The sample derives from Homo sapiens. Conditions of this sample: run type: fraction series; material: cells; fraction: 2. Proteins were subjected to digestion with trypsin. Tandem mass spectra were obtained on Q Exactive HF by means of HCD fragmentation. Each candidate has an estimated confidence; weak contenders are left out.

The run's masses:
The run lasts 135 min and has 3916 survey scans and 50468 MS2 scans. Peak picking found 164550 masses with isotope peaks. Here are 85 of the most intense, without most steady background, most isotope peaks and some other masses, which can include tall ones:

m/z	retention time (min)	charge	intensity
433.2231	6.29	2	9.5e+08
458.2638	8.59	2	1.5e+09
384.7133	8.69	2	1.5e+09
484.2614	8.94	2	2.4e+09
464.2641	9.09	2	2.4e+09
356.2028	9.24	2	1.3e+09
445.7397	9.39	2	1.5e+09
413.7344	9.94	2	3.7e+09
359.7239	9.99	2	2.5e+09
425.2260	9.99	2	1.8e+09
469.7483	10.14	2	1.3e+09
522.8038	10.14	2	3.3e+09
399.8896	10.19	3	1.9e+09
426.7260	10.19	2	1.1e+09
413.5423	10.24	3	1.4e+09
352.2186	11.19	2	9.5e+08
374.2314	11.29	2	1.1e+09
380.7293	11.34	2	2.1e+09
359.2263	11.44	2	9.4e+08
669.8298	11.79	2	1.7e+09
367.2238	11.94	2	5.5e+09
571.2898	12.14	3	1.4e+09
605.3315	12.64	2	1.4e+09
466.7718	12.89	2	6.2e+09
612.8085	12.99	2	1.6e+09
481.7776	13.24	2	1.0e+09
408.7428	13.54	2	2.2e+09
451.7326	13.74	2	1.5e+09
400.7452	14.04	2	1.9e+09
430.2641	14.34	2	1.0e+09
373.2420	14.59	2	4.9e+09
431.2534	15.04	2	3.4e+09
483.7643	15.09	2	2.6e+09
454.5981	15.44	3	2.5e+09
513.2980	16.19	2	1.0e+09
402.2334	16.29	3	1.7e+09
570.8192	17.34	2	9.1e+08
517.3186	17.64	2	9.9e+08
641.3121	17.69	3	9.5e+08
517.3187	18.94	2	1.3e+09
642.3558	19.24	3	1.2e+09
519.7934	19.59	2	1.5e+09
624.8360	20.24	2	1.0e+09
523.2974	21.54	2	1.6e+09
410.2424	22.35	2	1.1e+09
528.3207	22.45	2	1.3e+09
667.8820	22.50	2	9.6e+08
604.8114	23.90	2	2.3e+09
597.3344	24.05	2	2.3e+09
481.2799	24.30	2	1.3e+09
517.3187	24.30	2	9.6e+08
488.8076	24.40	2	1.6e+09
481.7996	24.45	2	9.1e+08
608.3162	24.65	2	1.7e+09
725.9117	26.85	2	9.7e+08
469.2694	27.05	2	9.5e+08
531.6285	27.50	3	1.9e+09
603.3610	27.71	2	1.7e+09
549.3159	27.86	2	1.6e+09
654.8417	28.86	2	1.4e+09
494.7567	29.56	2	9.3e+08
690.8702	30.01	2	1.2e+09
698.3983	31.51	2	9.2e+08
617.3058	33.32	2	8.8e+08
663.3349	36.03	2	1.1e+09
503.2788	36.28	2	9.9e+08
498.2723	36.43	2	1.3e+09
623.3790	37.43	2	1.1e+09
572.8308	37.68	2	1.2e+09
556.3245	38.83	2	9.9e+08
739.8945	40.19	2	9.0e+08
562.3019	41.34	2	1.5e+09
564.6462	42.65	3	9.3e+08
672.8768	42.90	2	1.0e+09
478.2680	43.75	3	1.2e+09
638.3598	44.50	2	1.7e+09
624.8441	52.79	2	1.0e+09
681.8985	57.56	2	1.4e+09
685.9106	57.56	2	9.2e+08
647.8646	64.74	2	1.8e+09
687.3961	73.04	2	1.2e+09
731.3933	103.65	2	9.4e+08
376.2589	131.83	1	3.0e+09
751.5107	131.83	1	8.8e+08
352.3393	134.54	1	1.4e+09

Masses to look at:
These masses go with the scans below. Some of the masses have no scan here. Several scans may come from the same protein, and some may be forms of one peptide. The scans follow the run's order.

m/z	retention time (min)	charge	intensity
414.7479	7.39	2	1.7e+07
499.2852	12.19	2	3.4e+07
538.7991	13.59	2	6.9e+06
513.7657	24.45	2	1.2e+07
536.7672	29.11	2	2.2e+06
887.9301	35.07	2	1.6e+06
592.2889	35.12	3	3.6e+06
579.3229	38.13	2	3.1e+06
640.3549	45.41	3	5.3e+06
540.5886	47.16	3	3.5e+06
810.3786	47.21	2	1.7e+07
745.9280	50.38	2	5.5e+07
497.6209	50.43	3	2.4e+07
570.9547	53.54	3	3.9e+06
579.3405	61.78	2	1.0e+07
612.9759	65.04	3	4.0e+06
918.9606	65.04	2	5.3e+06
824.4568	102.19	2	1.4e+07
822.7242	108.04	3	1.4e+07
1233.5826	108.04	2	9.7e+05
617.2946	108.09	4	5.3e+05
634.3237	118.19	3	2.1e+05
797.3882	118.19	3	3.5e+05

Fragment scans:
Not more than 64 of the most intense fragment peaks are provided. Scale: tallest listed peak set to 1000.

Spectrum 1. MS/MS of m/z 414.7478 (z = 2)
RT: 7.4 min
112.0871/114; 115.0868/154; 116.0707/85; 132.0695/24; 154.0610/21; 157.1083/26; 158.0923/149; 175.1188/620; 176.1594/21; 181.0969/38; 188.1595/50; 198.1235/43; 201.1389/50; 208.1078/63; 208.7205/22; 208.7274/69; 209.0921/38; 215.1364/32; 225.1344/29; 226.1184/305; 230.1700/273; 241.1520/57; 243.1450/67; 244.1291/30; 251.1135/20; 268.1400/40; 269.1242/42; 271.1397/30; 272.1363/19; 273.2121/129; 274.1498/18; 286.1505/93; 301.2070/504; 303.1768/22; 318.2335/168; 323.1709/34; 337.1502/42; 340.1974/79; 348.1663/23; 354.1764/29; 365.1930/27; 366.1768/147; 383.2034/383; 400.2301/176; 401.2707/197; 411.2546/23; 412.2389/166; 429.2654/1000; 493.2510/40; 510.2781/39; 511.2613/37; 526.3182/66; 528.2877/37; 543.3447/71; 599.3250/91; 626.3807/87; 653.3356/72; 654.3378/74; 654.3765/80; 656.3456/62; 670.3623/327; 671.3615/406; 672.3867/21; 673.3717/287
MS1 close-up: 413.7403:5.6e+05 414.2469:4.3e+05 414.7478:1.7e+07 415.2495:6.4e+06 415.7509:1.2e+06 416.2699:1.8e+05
Top hit: (tmt)-AGAPGAR (unlikely)
Assigned peaks:
  429.2654 b3
  175.1188 y1
  301.2070 b1
  383.2034 y4-NH3
  226.1184 internal-GAP
  230.1700 whole tag
  401.2707 a3
  400.2301 y4
  158.0923 y1-NH3
  273.2121 a1
  112.0871 immonium R-NH3
  286.1505 y3-NH3
  626.3807 a6
  654.3765 b6
  526.3182 b4
  528.2877 y6
  511.2613 y6-NH3
  157.1083 y1-H2O
  411.2546 b3-H2O
  303.1768 y3

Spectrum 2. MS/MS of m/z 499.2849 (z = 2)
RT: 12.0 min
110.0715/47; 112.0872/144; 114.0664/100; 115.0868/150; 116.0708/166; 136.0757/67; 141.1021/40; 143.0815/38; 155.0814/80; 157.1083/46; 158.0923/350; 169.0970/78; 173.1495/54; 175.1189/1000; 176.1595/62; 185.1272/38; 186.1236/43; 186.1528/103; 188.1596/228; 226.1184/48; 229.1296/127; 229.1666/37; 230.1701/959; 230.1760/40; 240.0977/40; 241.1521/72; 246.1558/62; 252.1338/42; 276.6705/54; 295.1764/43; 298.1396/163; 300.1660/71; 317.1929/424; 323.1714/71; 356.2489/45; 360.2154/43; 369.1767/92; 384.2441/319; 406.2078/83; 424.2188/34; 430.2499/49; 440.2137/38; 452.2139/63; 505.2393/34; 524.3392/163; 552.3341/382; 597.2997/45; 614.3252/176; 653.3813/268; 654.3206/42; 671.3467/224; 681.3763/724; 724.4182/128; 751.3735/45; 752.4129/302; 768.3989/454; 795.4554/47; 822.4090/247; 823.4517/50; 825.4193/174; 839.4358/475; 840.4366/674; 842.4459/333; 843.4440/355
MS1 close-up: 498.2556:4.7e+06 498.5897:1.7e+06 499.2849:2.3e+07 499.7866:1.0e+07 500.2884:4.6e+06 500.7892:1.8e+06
Top hit: (tmt)-PGPAEAAR (confident)
Assigned peaks:
  175.1189 y1
  230.1701 whole tag
  681.3763 b5
  317.1929 y3
  552.3341 b4
  158.0923 y1-NH3
  384.2441 b2
  752.4129 b6
  653.3813 a5
  671.3467 y7
  614.3252 y6
  524.3392 a4
  298.1396 internal-PAE
  112.0872 immonium R-NH3
  724.4182 a6
  229.1296 y2-NH3
  369.1767 internal-PAEA
  300.1660 y3-NH3
  246.1558 y2
  823.4517 b7
  226.1184 internal-GPA
  795.4554 a7
  157.1083 y1-H2O
  356.2489 a2
  597.2997 y6-NH3
  654.3206 y7-NH3
  440.2137 internal-PAEAA

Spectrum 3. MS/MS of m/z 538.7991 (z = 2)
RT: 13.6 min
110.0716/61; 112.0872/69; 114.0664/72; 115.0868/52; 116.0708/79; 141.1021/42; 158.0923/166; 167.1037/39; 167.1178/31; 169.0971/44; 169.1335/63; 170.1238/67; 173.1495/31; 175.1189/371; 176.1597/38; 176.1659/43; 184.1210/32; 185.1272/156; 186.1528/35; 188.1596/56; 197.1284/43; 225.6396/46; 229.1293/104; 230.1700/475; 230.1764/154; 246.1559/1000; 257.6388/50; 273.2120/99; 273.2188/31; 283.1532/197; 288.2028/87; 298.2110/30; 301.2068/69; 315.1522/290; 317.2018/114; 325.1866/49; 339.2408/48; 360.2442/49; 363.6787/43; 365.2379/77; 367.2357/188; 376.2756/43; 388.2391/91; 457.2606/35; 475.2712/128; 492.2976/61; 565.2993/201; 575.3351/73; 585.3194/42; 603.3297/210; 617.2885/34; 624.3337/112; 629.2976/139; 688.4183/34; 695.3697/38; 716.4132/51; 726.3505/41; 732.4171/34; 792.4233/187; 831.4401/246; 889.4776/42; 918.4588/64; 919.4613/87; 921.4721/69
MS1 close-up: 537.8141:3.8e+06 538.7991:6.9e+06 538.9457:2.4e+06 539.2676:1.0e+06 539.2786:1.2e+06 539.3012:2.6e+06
Top hit: (tmt)-SASQLDAR (confident)
Assigned peaks:
  246.1559 y2
  230.1700 whole tag
  175.1189 y1
  831.4401 b6
  603.3297 b4
  158.0923 y1-NH3
  475.2712 b3
  317.2018 b1
  229.1293 y2-NH3
  388.2391 b2
  575.3351 a4
  112.0872 immonium R-NH3
  716.4132 b5
  360.2442 a2
  585.3194 b4-H2O
  457.2606 b3-H2O
  688.4183 a5

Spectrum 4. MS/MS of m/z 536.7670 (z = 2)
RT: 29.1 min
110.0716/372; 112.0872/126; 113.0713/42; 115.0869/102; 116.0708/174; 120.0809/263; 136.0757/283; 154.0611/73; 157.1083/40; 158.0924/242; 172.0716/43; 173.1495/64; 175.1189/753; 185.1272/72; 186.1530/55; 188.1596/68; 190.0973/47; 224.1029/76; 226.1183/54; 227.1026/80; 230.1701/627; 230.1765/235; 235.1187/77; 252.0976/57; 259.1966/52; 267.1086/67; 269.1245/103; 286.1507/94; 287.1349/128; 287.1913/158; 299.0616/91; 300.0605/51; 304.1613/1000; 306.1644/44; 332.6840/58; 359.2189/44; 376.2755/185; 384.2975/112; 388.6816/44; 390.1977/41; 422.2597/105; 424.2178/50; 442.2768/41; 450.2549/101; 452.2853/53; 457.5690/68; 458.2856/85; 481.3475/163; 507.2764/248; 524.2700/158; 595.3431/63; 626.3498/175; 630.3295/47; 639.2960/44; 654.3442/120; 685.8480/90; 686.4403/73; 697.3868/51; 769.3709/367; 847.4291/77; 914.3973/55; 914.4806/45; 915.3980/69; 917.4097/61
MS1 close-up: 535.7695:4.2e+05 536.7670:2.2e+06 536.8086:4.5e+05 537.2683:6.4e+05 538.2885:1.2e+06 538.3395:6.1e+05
Top hit: (tmt)-GYGFDER (confident)
Assigned peaks:
  304.1613 y2
  175.1189 y1
  230.1701 whole tag
  769.3709 b5
  136.0757 immonium Y
  120.0809 immonium F
  507.2764 b3
  158.0924 y1-NH3
  626.3498 a4
  287.1913 b1
  287.1349 y2-NH3
  112.0872 immonium R-NH3
  654.3442 b4
  422.2597 a2
  450.2549 b2
  286.1507 y2-H2O
  259.1966 a1
  157.1083 y1-H2O

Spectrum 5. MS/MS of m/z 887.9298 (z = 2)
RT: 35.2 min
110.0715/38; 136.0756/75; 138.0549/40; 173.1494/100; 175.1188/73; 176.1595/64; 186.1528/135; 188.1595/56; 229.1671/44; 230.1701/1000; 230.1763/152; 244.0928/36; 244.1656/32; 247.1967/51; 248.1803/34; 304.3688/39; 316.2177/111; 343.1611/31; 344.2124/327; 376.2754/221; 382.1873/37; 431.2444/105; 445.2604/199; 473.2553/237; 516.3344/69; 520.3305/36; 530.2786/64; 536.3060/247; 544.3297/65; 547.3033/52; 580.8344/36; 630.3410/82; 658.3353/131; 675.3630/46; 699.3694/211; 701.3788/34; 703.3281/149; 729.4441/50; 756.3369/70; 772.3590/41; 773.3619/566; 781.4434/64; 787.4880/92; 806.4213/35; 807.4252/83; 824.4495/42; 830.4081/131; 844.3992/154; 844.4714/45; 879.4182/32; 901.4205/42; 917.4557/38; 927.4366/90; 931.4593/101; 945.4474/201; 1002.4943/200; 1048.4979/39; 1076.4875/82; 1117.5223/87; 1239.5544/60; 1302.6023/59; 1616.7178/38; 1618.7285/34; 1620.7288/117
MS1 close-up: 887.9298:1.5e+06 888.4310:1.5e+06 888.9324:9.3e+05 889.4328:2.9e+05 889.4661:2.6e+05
Top hit: (tmt)-NEGQDATMYC(cam)K(tmt) (confident)
Assigned peaks:
  230.1701 whole tag
  773.3619 b5
  344.2124 b1
  536.3060 y2
  473.2553 b2
  376.2754 y1
  699.3694 y3
  945.4474 b7
  1002.4943 y6
  445.2604 a2
  844.3992 b6
  830.4081 y4
  658.3353 b4
  316.2177 a1
  931.4593 y5
  927.4366 b7-H2O
  1117.5223 y7
  630.3410 a4
  1076.4875 b8
  136.0756 immonium Y
  756.3369 b5-NH3
  530.2786 b3
  1239.5544 b9
  1302.6023 y9
  1048.4979 a8
  917.4557 a7
  244.0928 internal-QD
  879.4182 precursor-NH3++

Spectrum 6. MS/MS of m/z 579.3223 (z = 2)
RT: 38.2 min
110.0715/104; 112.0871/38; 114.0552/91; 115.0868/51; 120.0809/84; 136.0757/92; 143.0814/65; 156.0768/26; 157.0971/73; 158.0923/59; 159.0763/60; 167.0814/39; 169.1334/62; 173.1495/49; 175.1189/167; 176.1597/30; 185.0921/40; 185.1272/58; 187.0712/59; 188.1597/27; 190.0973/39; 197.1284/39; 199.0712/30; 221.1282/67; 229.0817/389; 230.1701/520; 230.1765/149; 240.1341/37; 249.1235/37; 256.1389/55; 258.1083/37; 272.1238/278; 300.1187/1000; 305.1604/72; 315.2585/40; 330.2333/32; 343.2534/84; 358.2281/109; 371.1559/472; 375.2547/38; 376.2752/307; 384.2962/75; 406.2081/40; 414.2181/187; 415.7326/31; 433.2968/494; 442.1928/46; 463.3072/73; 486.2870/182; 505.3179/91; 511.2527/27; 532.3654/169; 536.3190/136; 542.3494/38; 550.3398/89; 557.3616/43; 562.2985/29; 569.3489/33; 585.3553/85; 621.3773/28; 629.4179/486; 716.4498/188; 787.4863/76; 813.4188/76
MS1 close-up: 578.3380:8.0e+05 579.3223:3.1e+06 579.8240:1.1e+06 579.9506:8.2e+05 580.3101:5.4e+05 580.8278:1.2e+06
Top hit: (ac)-ADAAASPVGK(tmt) (confident)
Assigned peaks:
  300.1187 b3
  230.1701 whole tag
  433.2968 y2
  629.4179 y4
  371.1559 b4
  229.0817 b2
  376.2752 y1
  272.1238 a3
  716.4498 y5
  532.3654 y3
  114.0552 b1
  787.4863 y6
  157.0971 internal-VG
  143.0814 internal-AA
  169.1334 internal-PV-CO
  159.0763 internal-AS
  187.0712 internal-DA
  115.0868 internal-AA-CO
  442.1928 b5
  185.0921 internal-SP
  197.1284 internal-PV
  167.0814 internal-SP-H2O
  258.1083 internal-DAA

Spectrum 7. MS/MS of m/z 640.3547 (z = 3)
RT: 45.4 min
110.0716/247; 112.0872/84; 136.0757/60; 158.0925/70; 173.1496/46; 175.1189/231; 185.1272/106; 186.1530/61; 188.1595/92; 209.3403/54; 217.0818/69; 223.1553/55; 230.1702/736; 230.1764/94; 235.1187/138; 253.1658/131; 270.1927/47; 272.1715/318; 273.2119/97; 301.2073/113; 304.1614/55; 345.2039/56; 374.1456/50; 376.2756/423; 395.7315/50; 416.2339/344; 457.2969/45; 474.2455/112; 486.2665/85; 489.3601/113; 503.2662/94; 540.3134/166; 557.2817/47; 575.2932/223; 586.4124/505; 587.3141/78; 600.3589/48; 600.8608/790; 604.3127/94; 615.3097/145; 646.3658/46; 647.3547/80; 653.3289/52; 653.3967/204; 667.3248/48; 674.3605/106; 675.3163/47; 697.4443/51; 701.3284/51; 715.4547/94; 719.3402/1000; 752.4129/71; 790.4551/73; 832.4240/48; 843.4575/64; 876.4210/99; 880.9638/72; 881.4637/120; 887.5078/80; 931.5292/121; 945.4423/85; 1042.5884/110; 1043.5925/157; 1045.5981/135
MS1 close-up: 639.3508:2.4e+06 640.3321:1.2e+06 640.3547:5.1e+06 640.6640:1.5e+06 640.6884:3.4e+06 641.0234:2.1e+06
Top hit: (tmt)-ADSTDIRSEEPLK(tmt) (confident)
Assigned peaks:
  719.3402 b5
  600.8608 y8++
  230.1702 whole tag
  586.4124 y3
  376.2756 y1
  416.2339 b2
  931.5292 y6
  489.3601 y2
  301.2073 b1
  273.2119 a1
  715.4547 y4
  503.2662 b3
  604.3127 b4
  486.2665 internal-TDIR
  112.0872 immonium R-NH3
  752.4129 y11++
  217.0818 internal-TD
  701.3284 b5-H2O
  697.4443 y4-H2O
  832.4240 b6
  667.3248 b10++
  270.1927 internal-IR

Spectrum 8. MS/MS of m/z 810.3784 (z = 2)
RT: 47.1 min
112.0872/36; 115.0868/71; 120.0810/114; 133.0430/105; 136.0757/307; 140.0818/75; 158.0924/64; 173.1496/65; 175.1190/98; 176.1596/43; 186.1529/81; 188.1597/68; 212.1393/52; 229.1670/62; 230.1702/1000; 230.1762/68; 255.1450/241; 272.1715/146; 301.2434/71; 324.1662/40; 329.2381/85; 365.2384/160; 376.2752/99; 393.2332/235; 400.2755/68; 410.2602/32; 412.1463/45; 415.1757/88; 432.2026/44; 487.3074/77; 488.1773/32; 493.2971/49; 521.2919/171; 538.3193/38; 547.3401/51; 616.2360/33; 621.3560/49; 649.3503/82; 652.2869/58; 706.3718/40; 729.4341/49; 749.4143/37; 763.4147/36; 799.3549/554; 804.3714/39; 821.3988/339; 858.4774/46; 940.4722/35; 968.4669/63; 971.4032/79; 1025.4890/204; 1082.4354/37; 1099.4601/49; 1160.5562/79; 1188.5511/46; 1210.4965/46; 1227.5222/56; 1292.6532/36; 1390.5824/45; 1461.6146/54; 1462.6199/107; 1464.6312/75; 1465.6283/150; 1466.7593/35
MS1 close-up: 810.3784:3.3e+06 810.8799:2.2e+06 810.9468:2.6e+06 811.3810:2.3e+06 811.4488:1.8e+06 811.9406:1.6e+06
Top hit: (tmt)-YQQGDFGYC(cam)PR (confident)
Assigned peaks:
  230.1702 whole tag
  799.3549 y6
  821.3988 b5
  136.0757 immonium Y
  255.1450 y2-NH3
  393.2332 b1
  1025.4890 b7
  521.2919 b2
  365.2384 a1
  272.1715 y2
  120.0810 immonium F
  133.0430 immonium C(cam)
  175.1190 y1
  415.1757 y3-NH3
  649.3503 b3
  971.4032 y8
  1160.5562 a8
  158.0924 y1-NH3
  968.4669 b6
  652.2869 y5
  1227.5222 y10
  493.2971 a2
  621.3560 a3
  1099.4601 y9
  1210.4965 y10-NH3
  1188.5511 b8
  432.2026 y3
  706.3718 b4
  804.3714 b5-NH3
  1082.4354 y9-NH3
  112.0872 immonium R-NH3
  940.4722 a6
Likely co-fragmented peptide: (tmt)-VASLEESEGNK(tmt), 2+, precursor 810.95. Ions: y1 376.2752, b2 400.2755, b3 487.3074, y3 547.3401, b5 729.4341, y5 763.4147, b6 858.4774, y10 1292.6532

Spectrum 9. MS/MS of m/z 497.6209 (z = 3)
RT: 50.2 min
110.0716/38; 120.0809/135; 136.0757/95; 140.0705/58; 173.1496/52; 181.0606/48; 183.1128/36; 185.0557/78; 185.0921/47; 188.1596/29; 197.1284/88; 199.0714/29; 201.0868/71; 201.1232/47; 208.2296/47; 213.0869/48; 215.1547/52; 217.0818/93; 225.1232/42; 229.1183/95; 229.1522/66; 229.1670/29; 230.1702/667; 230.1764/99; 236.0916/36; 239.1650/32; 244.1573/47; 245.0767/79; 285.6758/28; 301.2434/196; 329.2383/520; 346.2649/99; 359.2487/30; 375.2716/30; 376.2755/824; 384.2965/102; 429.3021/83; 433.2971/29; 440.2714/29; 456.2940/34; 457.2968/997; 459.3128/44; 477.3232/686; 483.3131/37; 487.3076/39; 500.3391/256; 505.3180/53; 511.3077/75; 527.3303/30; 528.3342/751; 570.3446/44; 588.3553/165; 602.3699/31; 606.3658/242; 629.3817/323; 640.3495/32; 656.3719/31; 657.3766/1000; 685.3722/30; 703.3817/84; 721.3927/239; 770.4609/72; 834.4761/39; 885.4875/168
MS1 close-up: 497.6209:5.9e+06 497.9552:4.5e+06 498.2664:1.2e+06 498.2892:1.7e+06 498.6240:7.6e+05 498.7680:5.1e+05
Top hit: (tmt)-VQAELDETK(tmt) (confident)
Assigned peaks:
  657.3766 b4
  457.2968 b2
  376.2755 y1
  528.3342 b3
  477.3232 y2
  230.1702 whole tag
  329.2383 b1
  629.3817 a4
  500.3391 a3
  606.3658 y3
  721.3927 y4
  301.2434 a1
  885.4875 b6
  588.3553 y3-H2O
  229.1183 internal-LD
  217.0818 internal-DE-CO
  703.3817 y4-H2O
  429.3021 a2
  245.0767 internal-DE
  511.3077 b3-NH3
  770.4609 b5
  201.0868 internal-AE
  201.1232 internal-LD-CO
  459.3128 y2-H2O
  834.4761 y5
  640.3495 b4-NH3
  239.1650 y2++
  359.2487 y1-NH3
  440.2714 b2-NH3

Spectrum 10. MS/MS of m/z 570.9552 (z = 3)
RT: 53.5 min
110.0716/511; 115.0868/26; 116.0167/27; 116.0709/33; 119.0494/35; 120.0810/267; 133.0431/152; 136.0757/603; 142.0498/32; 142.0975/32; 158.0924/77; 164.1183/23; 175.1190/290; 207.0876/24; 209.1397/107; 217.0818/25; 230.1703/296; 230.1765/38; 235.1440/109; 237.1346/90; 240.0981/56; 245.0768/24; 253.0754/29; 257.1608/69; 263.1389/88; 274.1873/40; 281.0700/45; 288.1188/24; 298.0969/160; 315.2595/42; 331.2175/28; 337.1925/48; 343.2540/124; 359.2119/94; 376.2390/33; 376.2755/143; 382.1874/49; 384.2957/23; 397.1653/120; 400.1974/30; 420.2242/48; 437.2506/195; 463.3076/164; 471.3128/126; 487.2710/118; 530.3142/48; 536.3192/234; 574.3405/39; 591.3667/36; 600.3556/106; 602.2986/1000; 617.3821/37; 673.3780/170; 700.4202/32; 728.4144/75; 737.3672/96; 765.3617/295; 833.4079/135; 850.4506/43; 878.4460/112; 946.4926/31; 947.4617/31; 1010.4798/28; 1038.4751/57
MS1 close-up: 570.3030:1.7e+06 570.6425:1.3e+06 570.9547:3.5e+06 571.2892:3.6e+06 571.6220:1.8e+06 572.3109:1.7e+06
Top hit: (tmt)-EQDYLC(cam)HVYVR (confident)
Assigned peaks:
  602.2986 b3
  136.0757 immonium Y
  110.0716 immonium H
  230.1703 whole tag
  765.3617 b4
  175.1190 y1
  536.3192 y4
  437.2506 y3
  673.3780 y5
  298.0969 internal-C(cam)H
  133.0431 immonium C(cam)
  833.4079 y6
  397.1653 internal-C(cam)HV
  487.2710 b2
  878.4460 b5
  235.1440 internal-VY-CO
  209.1397 internal-HV-CO
  737.3672 a4
  359.2119 b1
  237.1346 internal-HV
  263.1389 internal-VY
  158.0924 y1-NH3
  257.1608 y2-NH3
  1038.4751 b6
  337.1925 y5++
  420.2242 y3-NH3
  850.4506 a5
  274.1873 y2
  946.4926 y7
  400.1974 internal-HVY
  331.2175 a1
  1010.4798 a6

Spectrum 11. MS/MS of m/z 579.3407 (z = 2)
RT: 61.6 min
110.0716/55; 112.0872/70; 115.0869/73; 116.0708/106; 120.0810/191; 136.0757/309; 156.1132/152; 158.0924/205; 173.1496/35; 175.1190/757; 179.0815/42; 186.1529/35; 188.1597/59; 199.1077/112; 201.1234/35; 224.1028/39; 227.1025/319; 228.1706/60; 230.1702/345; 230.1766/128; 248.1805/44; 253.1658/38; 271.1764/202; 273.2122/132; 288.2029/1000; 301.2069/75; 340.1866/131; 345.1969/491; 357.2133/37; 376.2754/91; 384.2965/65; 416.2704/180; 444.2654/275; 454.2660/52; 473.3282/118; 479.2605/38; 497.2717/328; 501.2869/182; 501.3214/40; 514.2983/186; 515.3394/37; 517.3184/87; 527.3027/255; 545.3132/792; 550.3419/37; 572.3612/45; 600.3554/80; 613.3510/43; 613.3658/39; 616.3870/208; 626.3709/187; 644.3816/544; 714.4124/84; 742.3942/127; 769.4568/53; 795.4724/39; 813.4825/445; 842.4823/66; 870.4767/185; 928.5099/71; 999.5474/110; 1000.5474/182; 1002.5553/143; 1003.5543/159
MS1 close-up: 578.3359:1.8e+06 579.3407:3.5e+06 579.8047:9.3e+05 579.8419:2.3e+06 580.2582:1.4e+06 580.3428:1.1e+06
Top hit: (tmt)-DVTVPELR (confident)
Assigned peaks:
  288.2029 y2
  545.3132 b3
  175.1190 y1
  644.3816 b4
  345.1969 b1
  813.4825 y7
  230.1702 whole tag
  497.2717 y4-NH3
  227.1025 internal-PE
  444.2654 b2
  527.3027 b3-H2O
  616.3870 a4
  158.0924 y1-NH3
  271.1764 y2-NH3
  626.3709 b4-H2O
  514.2983 y4
  870.4767 b6
  416.2704 a2
  340.1866 internal-PEL
  199.1077 internal-PE-CO
  517.3184 a3
  714.4124 y6
  112.0872 immonium R-NH3
  842.4823 a6
  613.3658 y5
  795.4724 y7-H2O
  201.1234 internal-VT

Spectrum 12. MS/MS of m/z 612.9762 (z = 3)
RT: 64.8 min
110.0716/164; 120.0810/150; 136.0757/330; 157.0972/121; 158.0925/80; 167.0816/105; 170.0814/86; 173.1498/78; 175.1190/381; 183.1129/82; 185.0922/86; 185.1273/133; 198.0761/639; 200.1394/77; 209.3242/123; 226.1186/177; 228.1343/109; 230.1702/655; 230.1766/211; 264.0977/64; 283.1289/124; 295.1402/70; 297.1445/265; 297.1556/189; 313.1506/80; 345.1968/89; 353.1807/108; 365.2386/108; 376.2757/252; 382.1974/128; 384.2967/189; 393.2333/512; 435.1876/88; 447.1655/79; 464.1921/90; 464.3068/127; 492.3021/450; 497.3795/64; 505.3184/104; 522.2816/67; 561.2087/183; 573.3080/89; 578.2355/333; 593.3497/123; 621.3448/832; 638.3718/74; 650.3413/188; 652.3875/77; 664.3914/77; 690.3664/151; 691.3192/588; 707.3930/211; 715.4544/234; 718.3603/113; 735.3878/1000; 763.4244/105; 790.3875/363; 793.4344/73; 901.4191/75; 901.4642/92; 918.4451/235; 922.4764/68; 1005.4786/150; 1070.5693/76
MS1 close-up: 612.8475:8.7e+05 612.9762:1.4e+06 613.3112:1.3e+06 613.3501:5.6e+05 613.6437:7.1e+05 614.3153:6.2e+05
Top hit: (tmt)-YVENPSQVLNC(cam)ER (confident)
Assigned peaks:
  735.3878 b4
  621.3448 b3
  230.1702 whole tag
  691.3192 y5
  393.2333 b1
  492.3021 b2
  175.1190 y1
  790.3875 y6
  578.2355 y4
  136.0757 immonium Y
  918.4451 y7
  707.3930 a4
  561.2087 y4-NH3
  1005.4786 y8
  464.3068 a2
  593.3497 a3
  157.0972 internal-PS-CO
  718.3603 b4-NH3
  228.1343 internal-QV
  365.2386 a1
  167.0816 internal-PS-H2O
  901.4642 b6-H2O
  464.1921 y3
  185.0922 internal-PS
  158.0925 y1-NH3
  313.1506 internal-PSQ
  447.1655 y3-NH3
  200.1394 internal-QV-CO
  901.4191 y7-NH3
  295.1402 internal-PSQ-H2O

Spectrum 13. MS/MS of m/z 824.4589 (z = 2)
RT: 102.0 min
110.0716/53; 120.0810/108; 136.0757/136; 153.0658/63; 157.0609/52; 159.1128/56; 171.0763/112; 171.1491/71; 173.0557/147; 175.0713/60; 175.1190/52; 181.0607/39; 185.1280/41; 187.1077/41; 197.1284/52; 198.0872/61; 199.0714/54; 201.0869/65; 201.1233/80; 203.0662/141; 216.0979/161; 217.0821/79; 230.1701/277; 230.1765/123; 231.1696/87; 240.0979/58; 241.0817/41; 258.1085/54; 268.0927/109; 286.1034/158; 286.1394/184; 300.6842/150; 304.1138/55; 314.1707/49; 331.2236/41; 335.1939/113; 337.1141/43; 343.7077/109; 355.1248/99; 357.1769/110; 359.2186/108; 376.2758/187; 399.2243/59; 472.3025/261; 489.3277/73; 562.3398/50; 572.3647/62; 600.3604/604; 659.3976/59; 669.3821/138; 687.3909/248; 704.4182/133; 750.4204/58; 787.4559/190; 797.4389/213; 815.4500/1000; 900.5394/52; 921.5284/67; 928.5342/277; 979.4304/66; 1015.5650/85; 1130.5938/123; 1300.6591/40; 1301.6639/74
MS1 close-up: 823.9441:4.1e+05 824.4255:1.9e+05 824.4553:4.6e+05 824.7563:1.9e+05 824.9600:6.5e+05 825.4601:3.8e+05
Top hit: not identified

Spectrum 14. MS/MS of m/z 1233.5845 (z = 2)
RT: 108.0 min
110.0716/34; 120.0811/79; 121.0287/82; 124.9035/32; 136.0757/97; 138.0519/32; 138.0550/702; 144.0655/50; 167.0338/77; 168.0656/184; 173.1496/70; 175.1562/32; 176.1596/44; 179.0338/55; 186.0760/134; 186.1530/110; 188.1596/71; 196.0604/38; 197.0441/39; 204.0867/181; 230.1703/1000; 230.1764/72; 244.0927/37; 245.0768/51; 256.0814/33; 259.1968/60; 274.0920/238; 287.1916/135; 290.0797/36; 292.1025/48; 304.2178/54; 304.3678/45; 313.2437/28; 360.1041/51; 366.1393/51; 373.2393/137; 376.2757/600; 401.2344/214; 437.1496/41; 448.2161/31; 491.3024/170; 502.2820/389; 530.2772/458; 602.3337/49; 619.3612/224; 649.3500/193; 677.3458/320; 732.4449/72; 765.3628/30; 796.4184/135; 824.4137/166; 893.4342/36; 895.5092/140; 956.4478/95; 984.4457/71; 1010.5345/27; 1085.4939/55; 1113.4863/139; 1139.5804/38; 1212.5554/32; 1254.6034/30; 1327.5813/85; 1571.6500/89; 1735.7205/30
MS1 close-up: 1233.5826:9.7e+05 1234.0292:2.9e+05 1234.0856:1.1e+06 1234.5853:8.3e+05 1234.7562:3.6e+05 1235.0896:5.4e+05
Top hit: (tmt)-GNEFFC(cam)EVDEDYIQDK(tmt) (confident)
Assigned peaks:
  230.1703 whole tag
  376.2757 y1
  530.2772 b3
  502.2820 a3
  677.3458 b4
  619.3612 y3
  401.2344 b2
  649.3500 a4
  491.3024 y2
  824.4137 b5
  895.5092 y5
  1113.4863 b7
  373.2393 a2
  287.1916 b1
  796.4184 a5
  136.0757 immonium Y
  956.4478 a6
  1571.6500 b11
  1327.5813 b9
  120.0811 immonium F
  732.4449 y4
  984.4457 b6
  259.1968 a1
  1085.4939 a7
  245.0768 internal-DE
  360.1041 internal-DED
  602.3337 y3-NH3
  437.1496 internal-FC(cam)E
  1139.5804 y7
  244.0927 internal-NE
  290.0797 internal-C(cam)E
  1212.5554 b8
  1254.6034 y8
  1010.5345 y6

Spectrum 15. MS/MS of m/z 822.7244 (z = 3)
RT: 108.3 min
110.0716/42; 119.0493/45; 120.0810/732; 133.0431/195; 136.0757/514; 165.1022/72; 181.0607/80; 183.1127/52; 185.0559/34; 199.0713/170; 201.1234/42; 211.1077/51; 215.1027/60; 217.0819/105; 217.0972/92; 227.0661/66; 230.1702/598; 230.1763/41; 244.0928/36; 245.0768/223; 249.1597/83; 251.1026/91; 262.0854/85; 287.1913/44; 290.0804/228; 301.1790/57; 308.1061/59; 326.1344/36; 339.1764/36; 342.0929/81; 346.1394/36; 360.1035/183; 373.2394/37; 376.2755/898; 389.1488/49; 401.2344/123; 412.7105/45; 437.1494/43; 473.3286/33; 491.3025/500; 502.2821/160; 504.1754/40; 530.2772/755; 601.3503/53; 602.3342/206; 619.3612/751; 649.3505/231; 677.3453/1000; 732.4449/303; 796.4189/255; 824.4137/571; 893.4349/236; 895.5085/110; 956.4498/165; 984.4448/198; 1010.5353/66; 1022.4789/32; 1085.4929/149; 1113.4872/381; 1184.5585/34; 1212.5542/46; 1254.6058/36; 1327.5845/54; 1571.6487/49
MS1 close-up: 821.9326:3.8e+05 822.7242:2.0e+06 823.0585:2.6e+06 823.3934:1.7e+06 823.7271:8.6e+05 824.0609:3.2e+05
Same neutral mass as scan 14, in a different charge state and at about the same time. Shared peaks include that scan's b11, y1, y2, y3, y4, y5, y6 and y8.
Top hit: (tmt)-GNEFFC(cam)EVDEDYIQDK(tmt) (confident)
Assigned peaks:
  677.3453 b4
  376.2755 y1
  530.2772 b3
  619.3612 y3
  120.0810 immonium F
  230.1702 whole tag
  824.4137 b5
  136.0757 immonium Y
  491.3025 y2
  1113.4872 b7
  732.4449 y4
  796.4189 a5
  649.3505 a4
  290.0804 internal-C(cam)E
  245.0768 internal-DE
  602.3342 y3-NH3
  984.4448 b6
  133.0431 immonium C(cam)
  360.1035 internal-DED
  956.4498 a6
  502.2821 a3
  1085.4929 a7
  401.2344 b2
  895.5085 y5
  217.0819 internal-DE-CO
  262.0854 internal-C(cam)E-CO
  342.0929 internal-DED-H2O
  227.0661 internal-DE-H2O
  1010.5353 y6
  215.1027 internal-VD
  308.1061 internal-FC(cam)
  301.1790 y3-H2O++
  1327.5845 b9
  601.3503 y3-H2O
  389.1488 internal-C(cam)EV
  1571.6487 b11
  1212.5542 b8
  287.1913 b1
  437.1494 internal-FC(cam)E
  504.1754 internal-C(cam)EVD
  373.2394 a2
  1254.6058 y8
  244.0928 internal-NE
  1184.5585 a8

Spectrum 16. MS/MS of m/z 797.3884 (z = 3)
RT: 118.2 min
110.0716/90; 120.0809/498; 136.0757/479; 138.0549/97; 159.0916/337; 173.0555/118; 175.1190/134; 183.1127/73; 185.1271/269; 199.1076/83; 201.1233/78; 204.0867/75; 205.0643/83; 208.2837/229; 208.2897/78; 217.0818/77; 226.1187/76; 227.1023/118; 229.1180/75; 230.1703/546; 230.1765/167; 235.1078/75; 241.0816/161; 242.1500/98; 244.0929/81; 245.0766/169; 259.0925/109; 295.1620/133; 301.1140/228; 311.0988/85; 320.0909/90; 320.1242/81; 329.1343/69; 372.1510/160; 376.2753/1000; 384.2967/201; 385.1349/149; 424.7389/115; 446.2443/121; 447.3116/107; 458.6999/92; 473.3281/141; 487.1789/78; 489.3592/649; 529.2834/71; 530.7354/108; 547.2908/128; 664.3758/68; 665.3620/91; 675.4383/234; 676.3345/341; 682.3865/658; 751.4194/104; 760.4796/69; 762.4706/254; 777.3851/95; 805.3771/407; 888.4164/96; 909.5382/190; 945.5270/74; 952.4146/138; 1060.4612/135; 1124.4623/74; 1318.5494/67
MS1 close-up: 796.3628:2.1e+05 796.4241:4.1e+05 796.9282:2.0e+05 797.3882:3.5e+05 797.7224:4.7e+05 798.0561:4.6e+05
Top hit: (tmt)-SETEEM(ox)GDEEVFSWLK(tmt) (confident)
Assigned peaks:
  376.2753 y1
  489.3592 y2
  230.1703 whole tag
  120.0809 immonium F
  805.3771 b5
  676.3345 b4
  159.0916 immonium W
  762.4706 y4
  675.4383 y3
  909.5382 y5
  952.4146 b6
  1060.4612 b8-CH4SO
  547.2908 b3
  446.2443 b2
  888.4164 b6-CH4SO
  777.3851 a5
  320.0909 internal-M(ox)GD
  1124.4623 b8
  529.2834 b3-H2O
  1318.5494 b10-CH4SO

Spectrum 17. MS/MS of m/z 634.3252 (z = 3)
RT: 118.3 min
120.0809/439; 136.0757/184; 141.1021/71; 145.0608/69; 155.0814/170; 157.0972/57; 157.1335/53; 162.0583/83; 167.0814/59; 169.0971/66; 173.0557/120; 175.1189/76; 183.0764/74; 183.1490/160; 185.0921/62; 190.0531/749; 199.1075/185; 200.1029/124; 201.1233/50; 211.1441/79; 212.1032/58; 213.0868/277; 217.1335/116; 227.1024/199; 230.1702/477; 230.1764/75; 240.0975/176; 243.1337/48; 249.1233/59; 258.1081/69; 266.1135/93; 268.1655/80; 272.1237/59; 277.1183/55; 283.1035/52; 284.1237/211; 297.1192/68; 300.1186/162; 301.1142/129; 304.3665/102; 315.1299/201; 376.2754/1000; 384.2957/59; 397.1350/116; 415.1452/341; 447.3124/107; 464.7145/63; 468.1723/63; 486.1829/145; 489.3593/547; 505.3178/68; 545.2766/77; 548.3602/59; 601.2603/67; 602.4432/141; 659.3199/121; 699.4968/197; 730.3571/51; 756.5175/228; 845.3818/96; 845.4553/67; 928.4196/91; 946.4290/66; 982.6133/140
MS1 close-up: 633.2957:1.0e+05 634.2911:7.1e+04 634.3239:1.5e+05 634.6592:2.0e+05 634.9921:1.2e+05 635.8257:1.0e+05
Top hit: (ac)-M(ox)APDSDPFPEGPLLK(tmt) (confident)
Assigned peaks:
  376.2754 y1
  190.0531 b1
  489.3593 y2
  230.1702 whole tag
  120.0809 immonium F
  415.1452 internal-PDSD
  756.5175 y5
  284.1237 internal-APD
  699.4968 y4
  300.1186 internal-PDS
  602.4432 y3
  982.6133 y7
  162.0583 a1
  268.1655 internal-GPL

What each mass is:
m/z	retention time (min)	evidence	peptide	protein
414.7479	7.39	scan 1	(tmt)-AGAPGAR (only a guess)	AFG2B, if the peptide is right
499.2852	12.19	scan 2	(tmt)-PGPAEAAR	FDXR
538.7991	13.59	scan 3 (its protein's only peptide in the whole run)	(tmt)-SASQLDAR	ADGRG6 (rests on one peptide)
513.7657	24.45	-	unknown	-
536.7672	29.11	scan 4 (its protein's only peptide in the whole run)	(tmt)-GYGFDER	ENTPD2 (rests on one peptide)
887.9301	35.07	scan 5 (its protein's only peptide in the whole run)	(tmt)-NEGQDATMYC(cam)K(tmt)	NPTN (rests on one peptide)
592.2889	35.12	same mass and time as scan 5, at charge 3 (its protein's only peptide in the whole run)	(tmt)-NEGQDATMYC(cam)K(tmt)	NPTN (rests on one peptide)
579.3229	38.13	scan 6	(ac)-ADAAASPVGK(tmt)	KDM3B
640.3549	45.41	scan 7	(tmt)-ADSTDIRSEEPLK(tmt)	KDM3B
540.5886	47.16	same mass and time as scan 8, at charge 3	(tmt)-YQQGDFGYC(cam)PR	CSNK2B
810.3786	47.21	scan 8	(tmt)-YQQGDFGYC(cam)PR	CSNK2B
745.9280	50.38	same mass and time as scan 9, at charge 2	(tmt)-VQAELDETK(tmt)	YKT6
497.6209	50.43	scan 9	(tmt)-VQAELDETK(tmt)	YKT6
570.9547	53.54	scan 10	(tmt)-EQDYLC(cam)HVYVR	YKT6
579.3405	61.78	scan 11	(tmt)-DVTVPELR	FDXR
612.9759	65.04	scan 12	(tmt)-YVENPSQVLNC(cam)ER	NUP155
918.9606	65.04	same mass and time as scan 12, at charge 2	(tmt)-YVENPSQVLNC(cam)ER	NUP155
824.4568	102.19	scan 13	unknown	-
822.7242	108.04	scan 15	(tmt)-GNEFFC(cam)EVDEDYIQDK(tmt)	CSNK2B
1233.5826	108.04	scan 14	(tmt)-GNEFFC(cam)EVDEDYIQDK(tmt)	CSNK2B
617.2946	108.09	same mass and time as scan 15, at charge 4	(tmt)-GNEFFC(cam)EVDEDYIQDK(tmt)	CSNK2B
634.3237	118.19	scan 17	(ac)-M(ox)APDSDPFPEGPLLK(tmt)	AFG2B
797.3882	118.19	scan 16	(tmt)-SETEEM(ox)GDEEVFSWLK(tmt)	KDM3B

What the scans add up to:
- Scans 2 and 11: 2 peptides of NADPH:adrenodoxin oxidoreductase, mitochondrial (FDXR, P22570). These scans cover residues 116-123 and 288-295 of its 491 residues.
- Scans 6, 7 and 16: 3 peptides of Lysine-specific demethylase 3B (KDM3B, Q7LBC6). These scans cover residues 2-11, 1066-1081 and 1181-1193 of its 1761 residues.
- Scans 8, 14 and 15: 2 peptides of Casein kinase II subunit beta (CSNK2B, P67870). These scans cover residues 18-33 and 101-111 of its 215 residues.
- Scans 9 and 10: 2 peptides of Synaptobrevin homolog YKT6 (YKT6, O15498). These scans cover residues 61-71 and 142-150 of its 198 residues.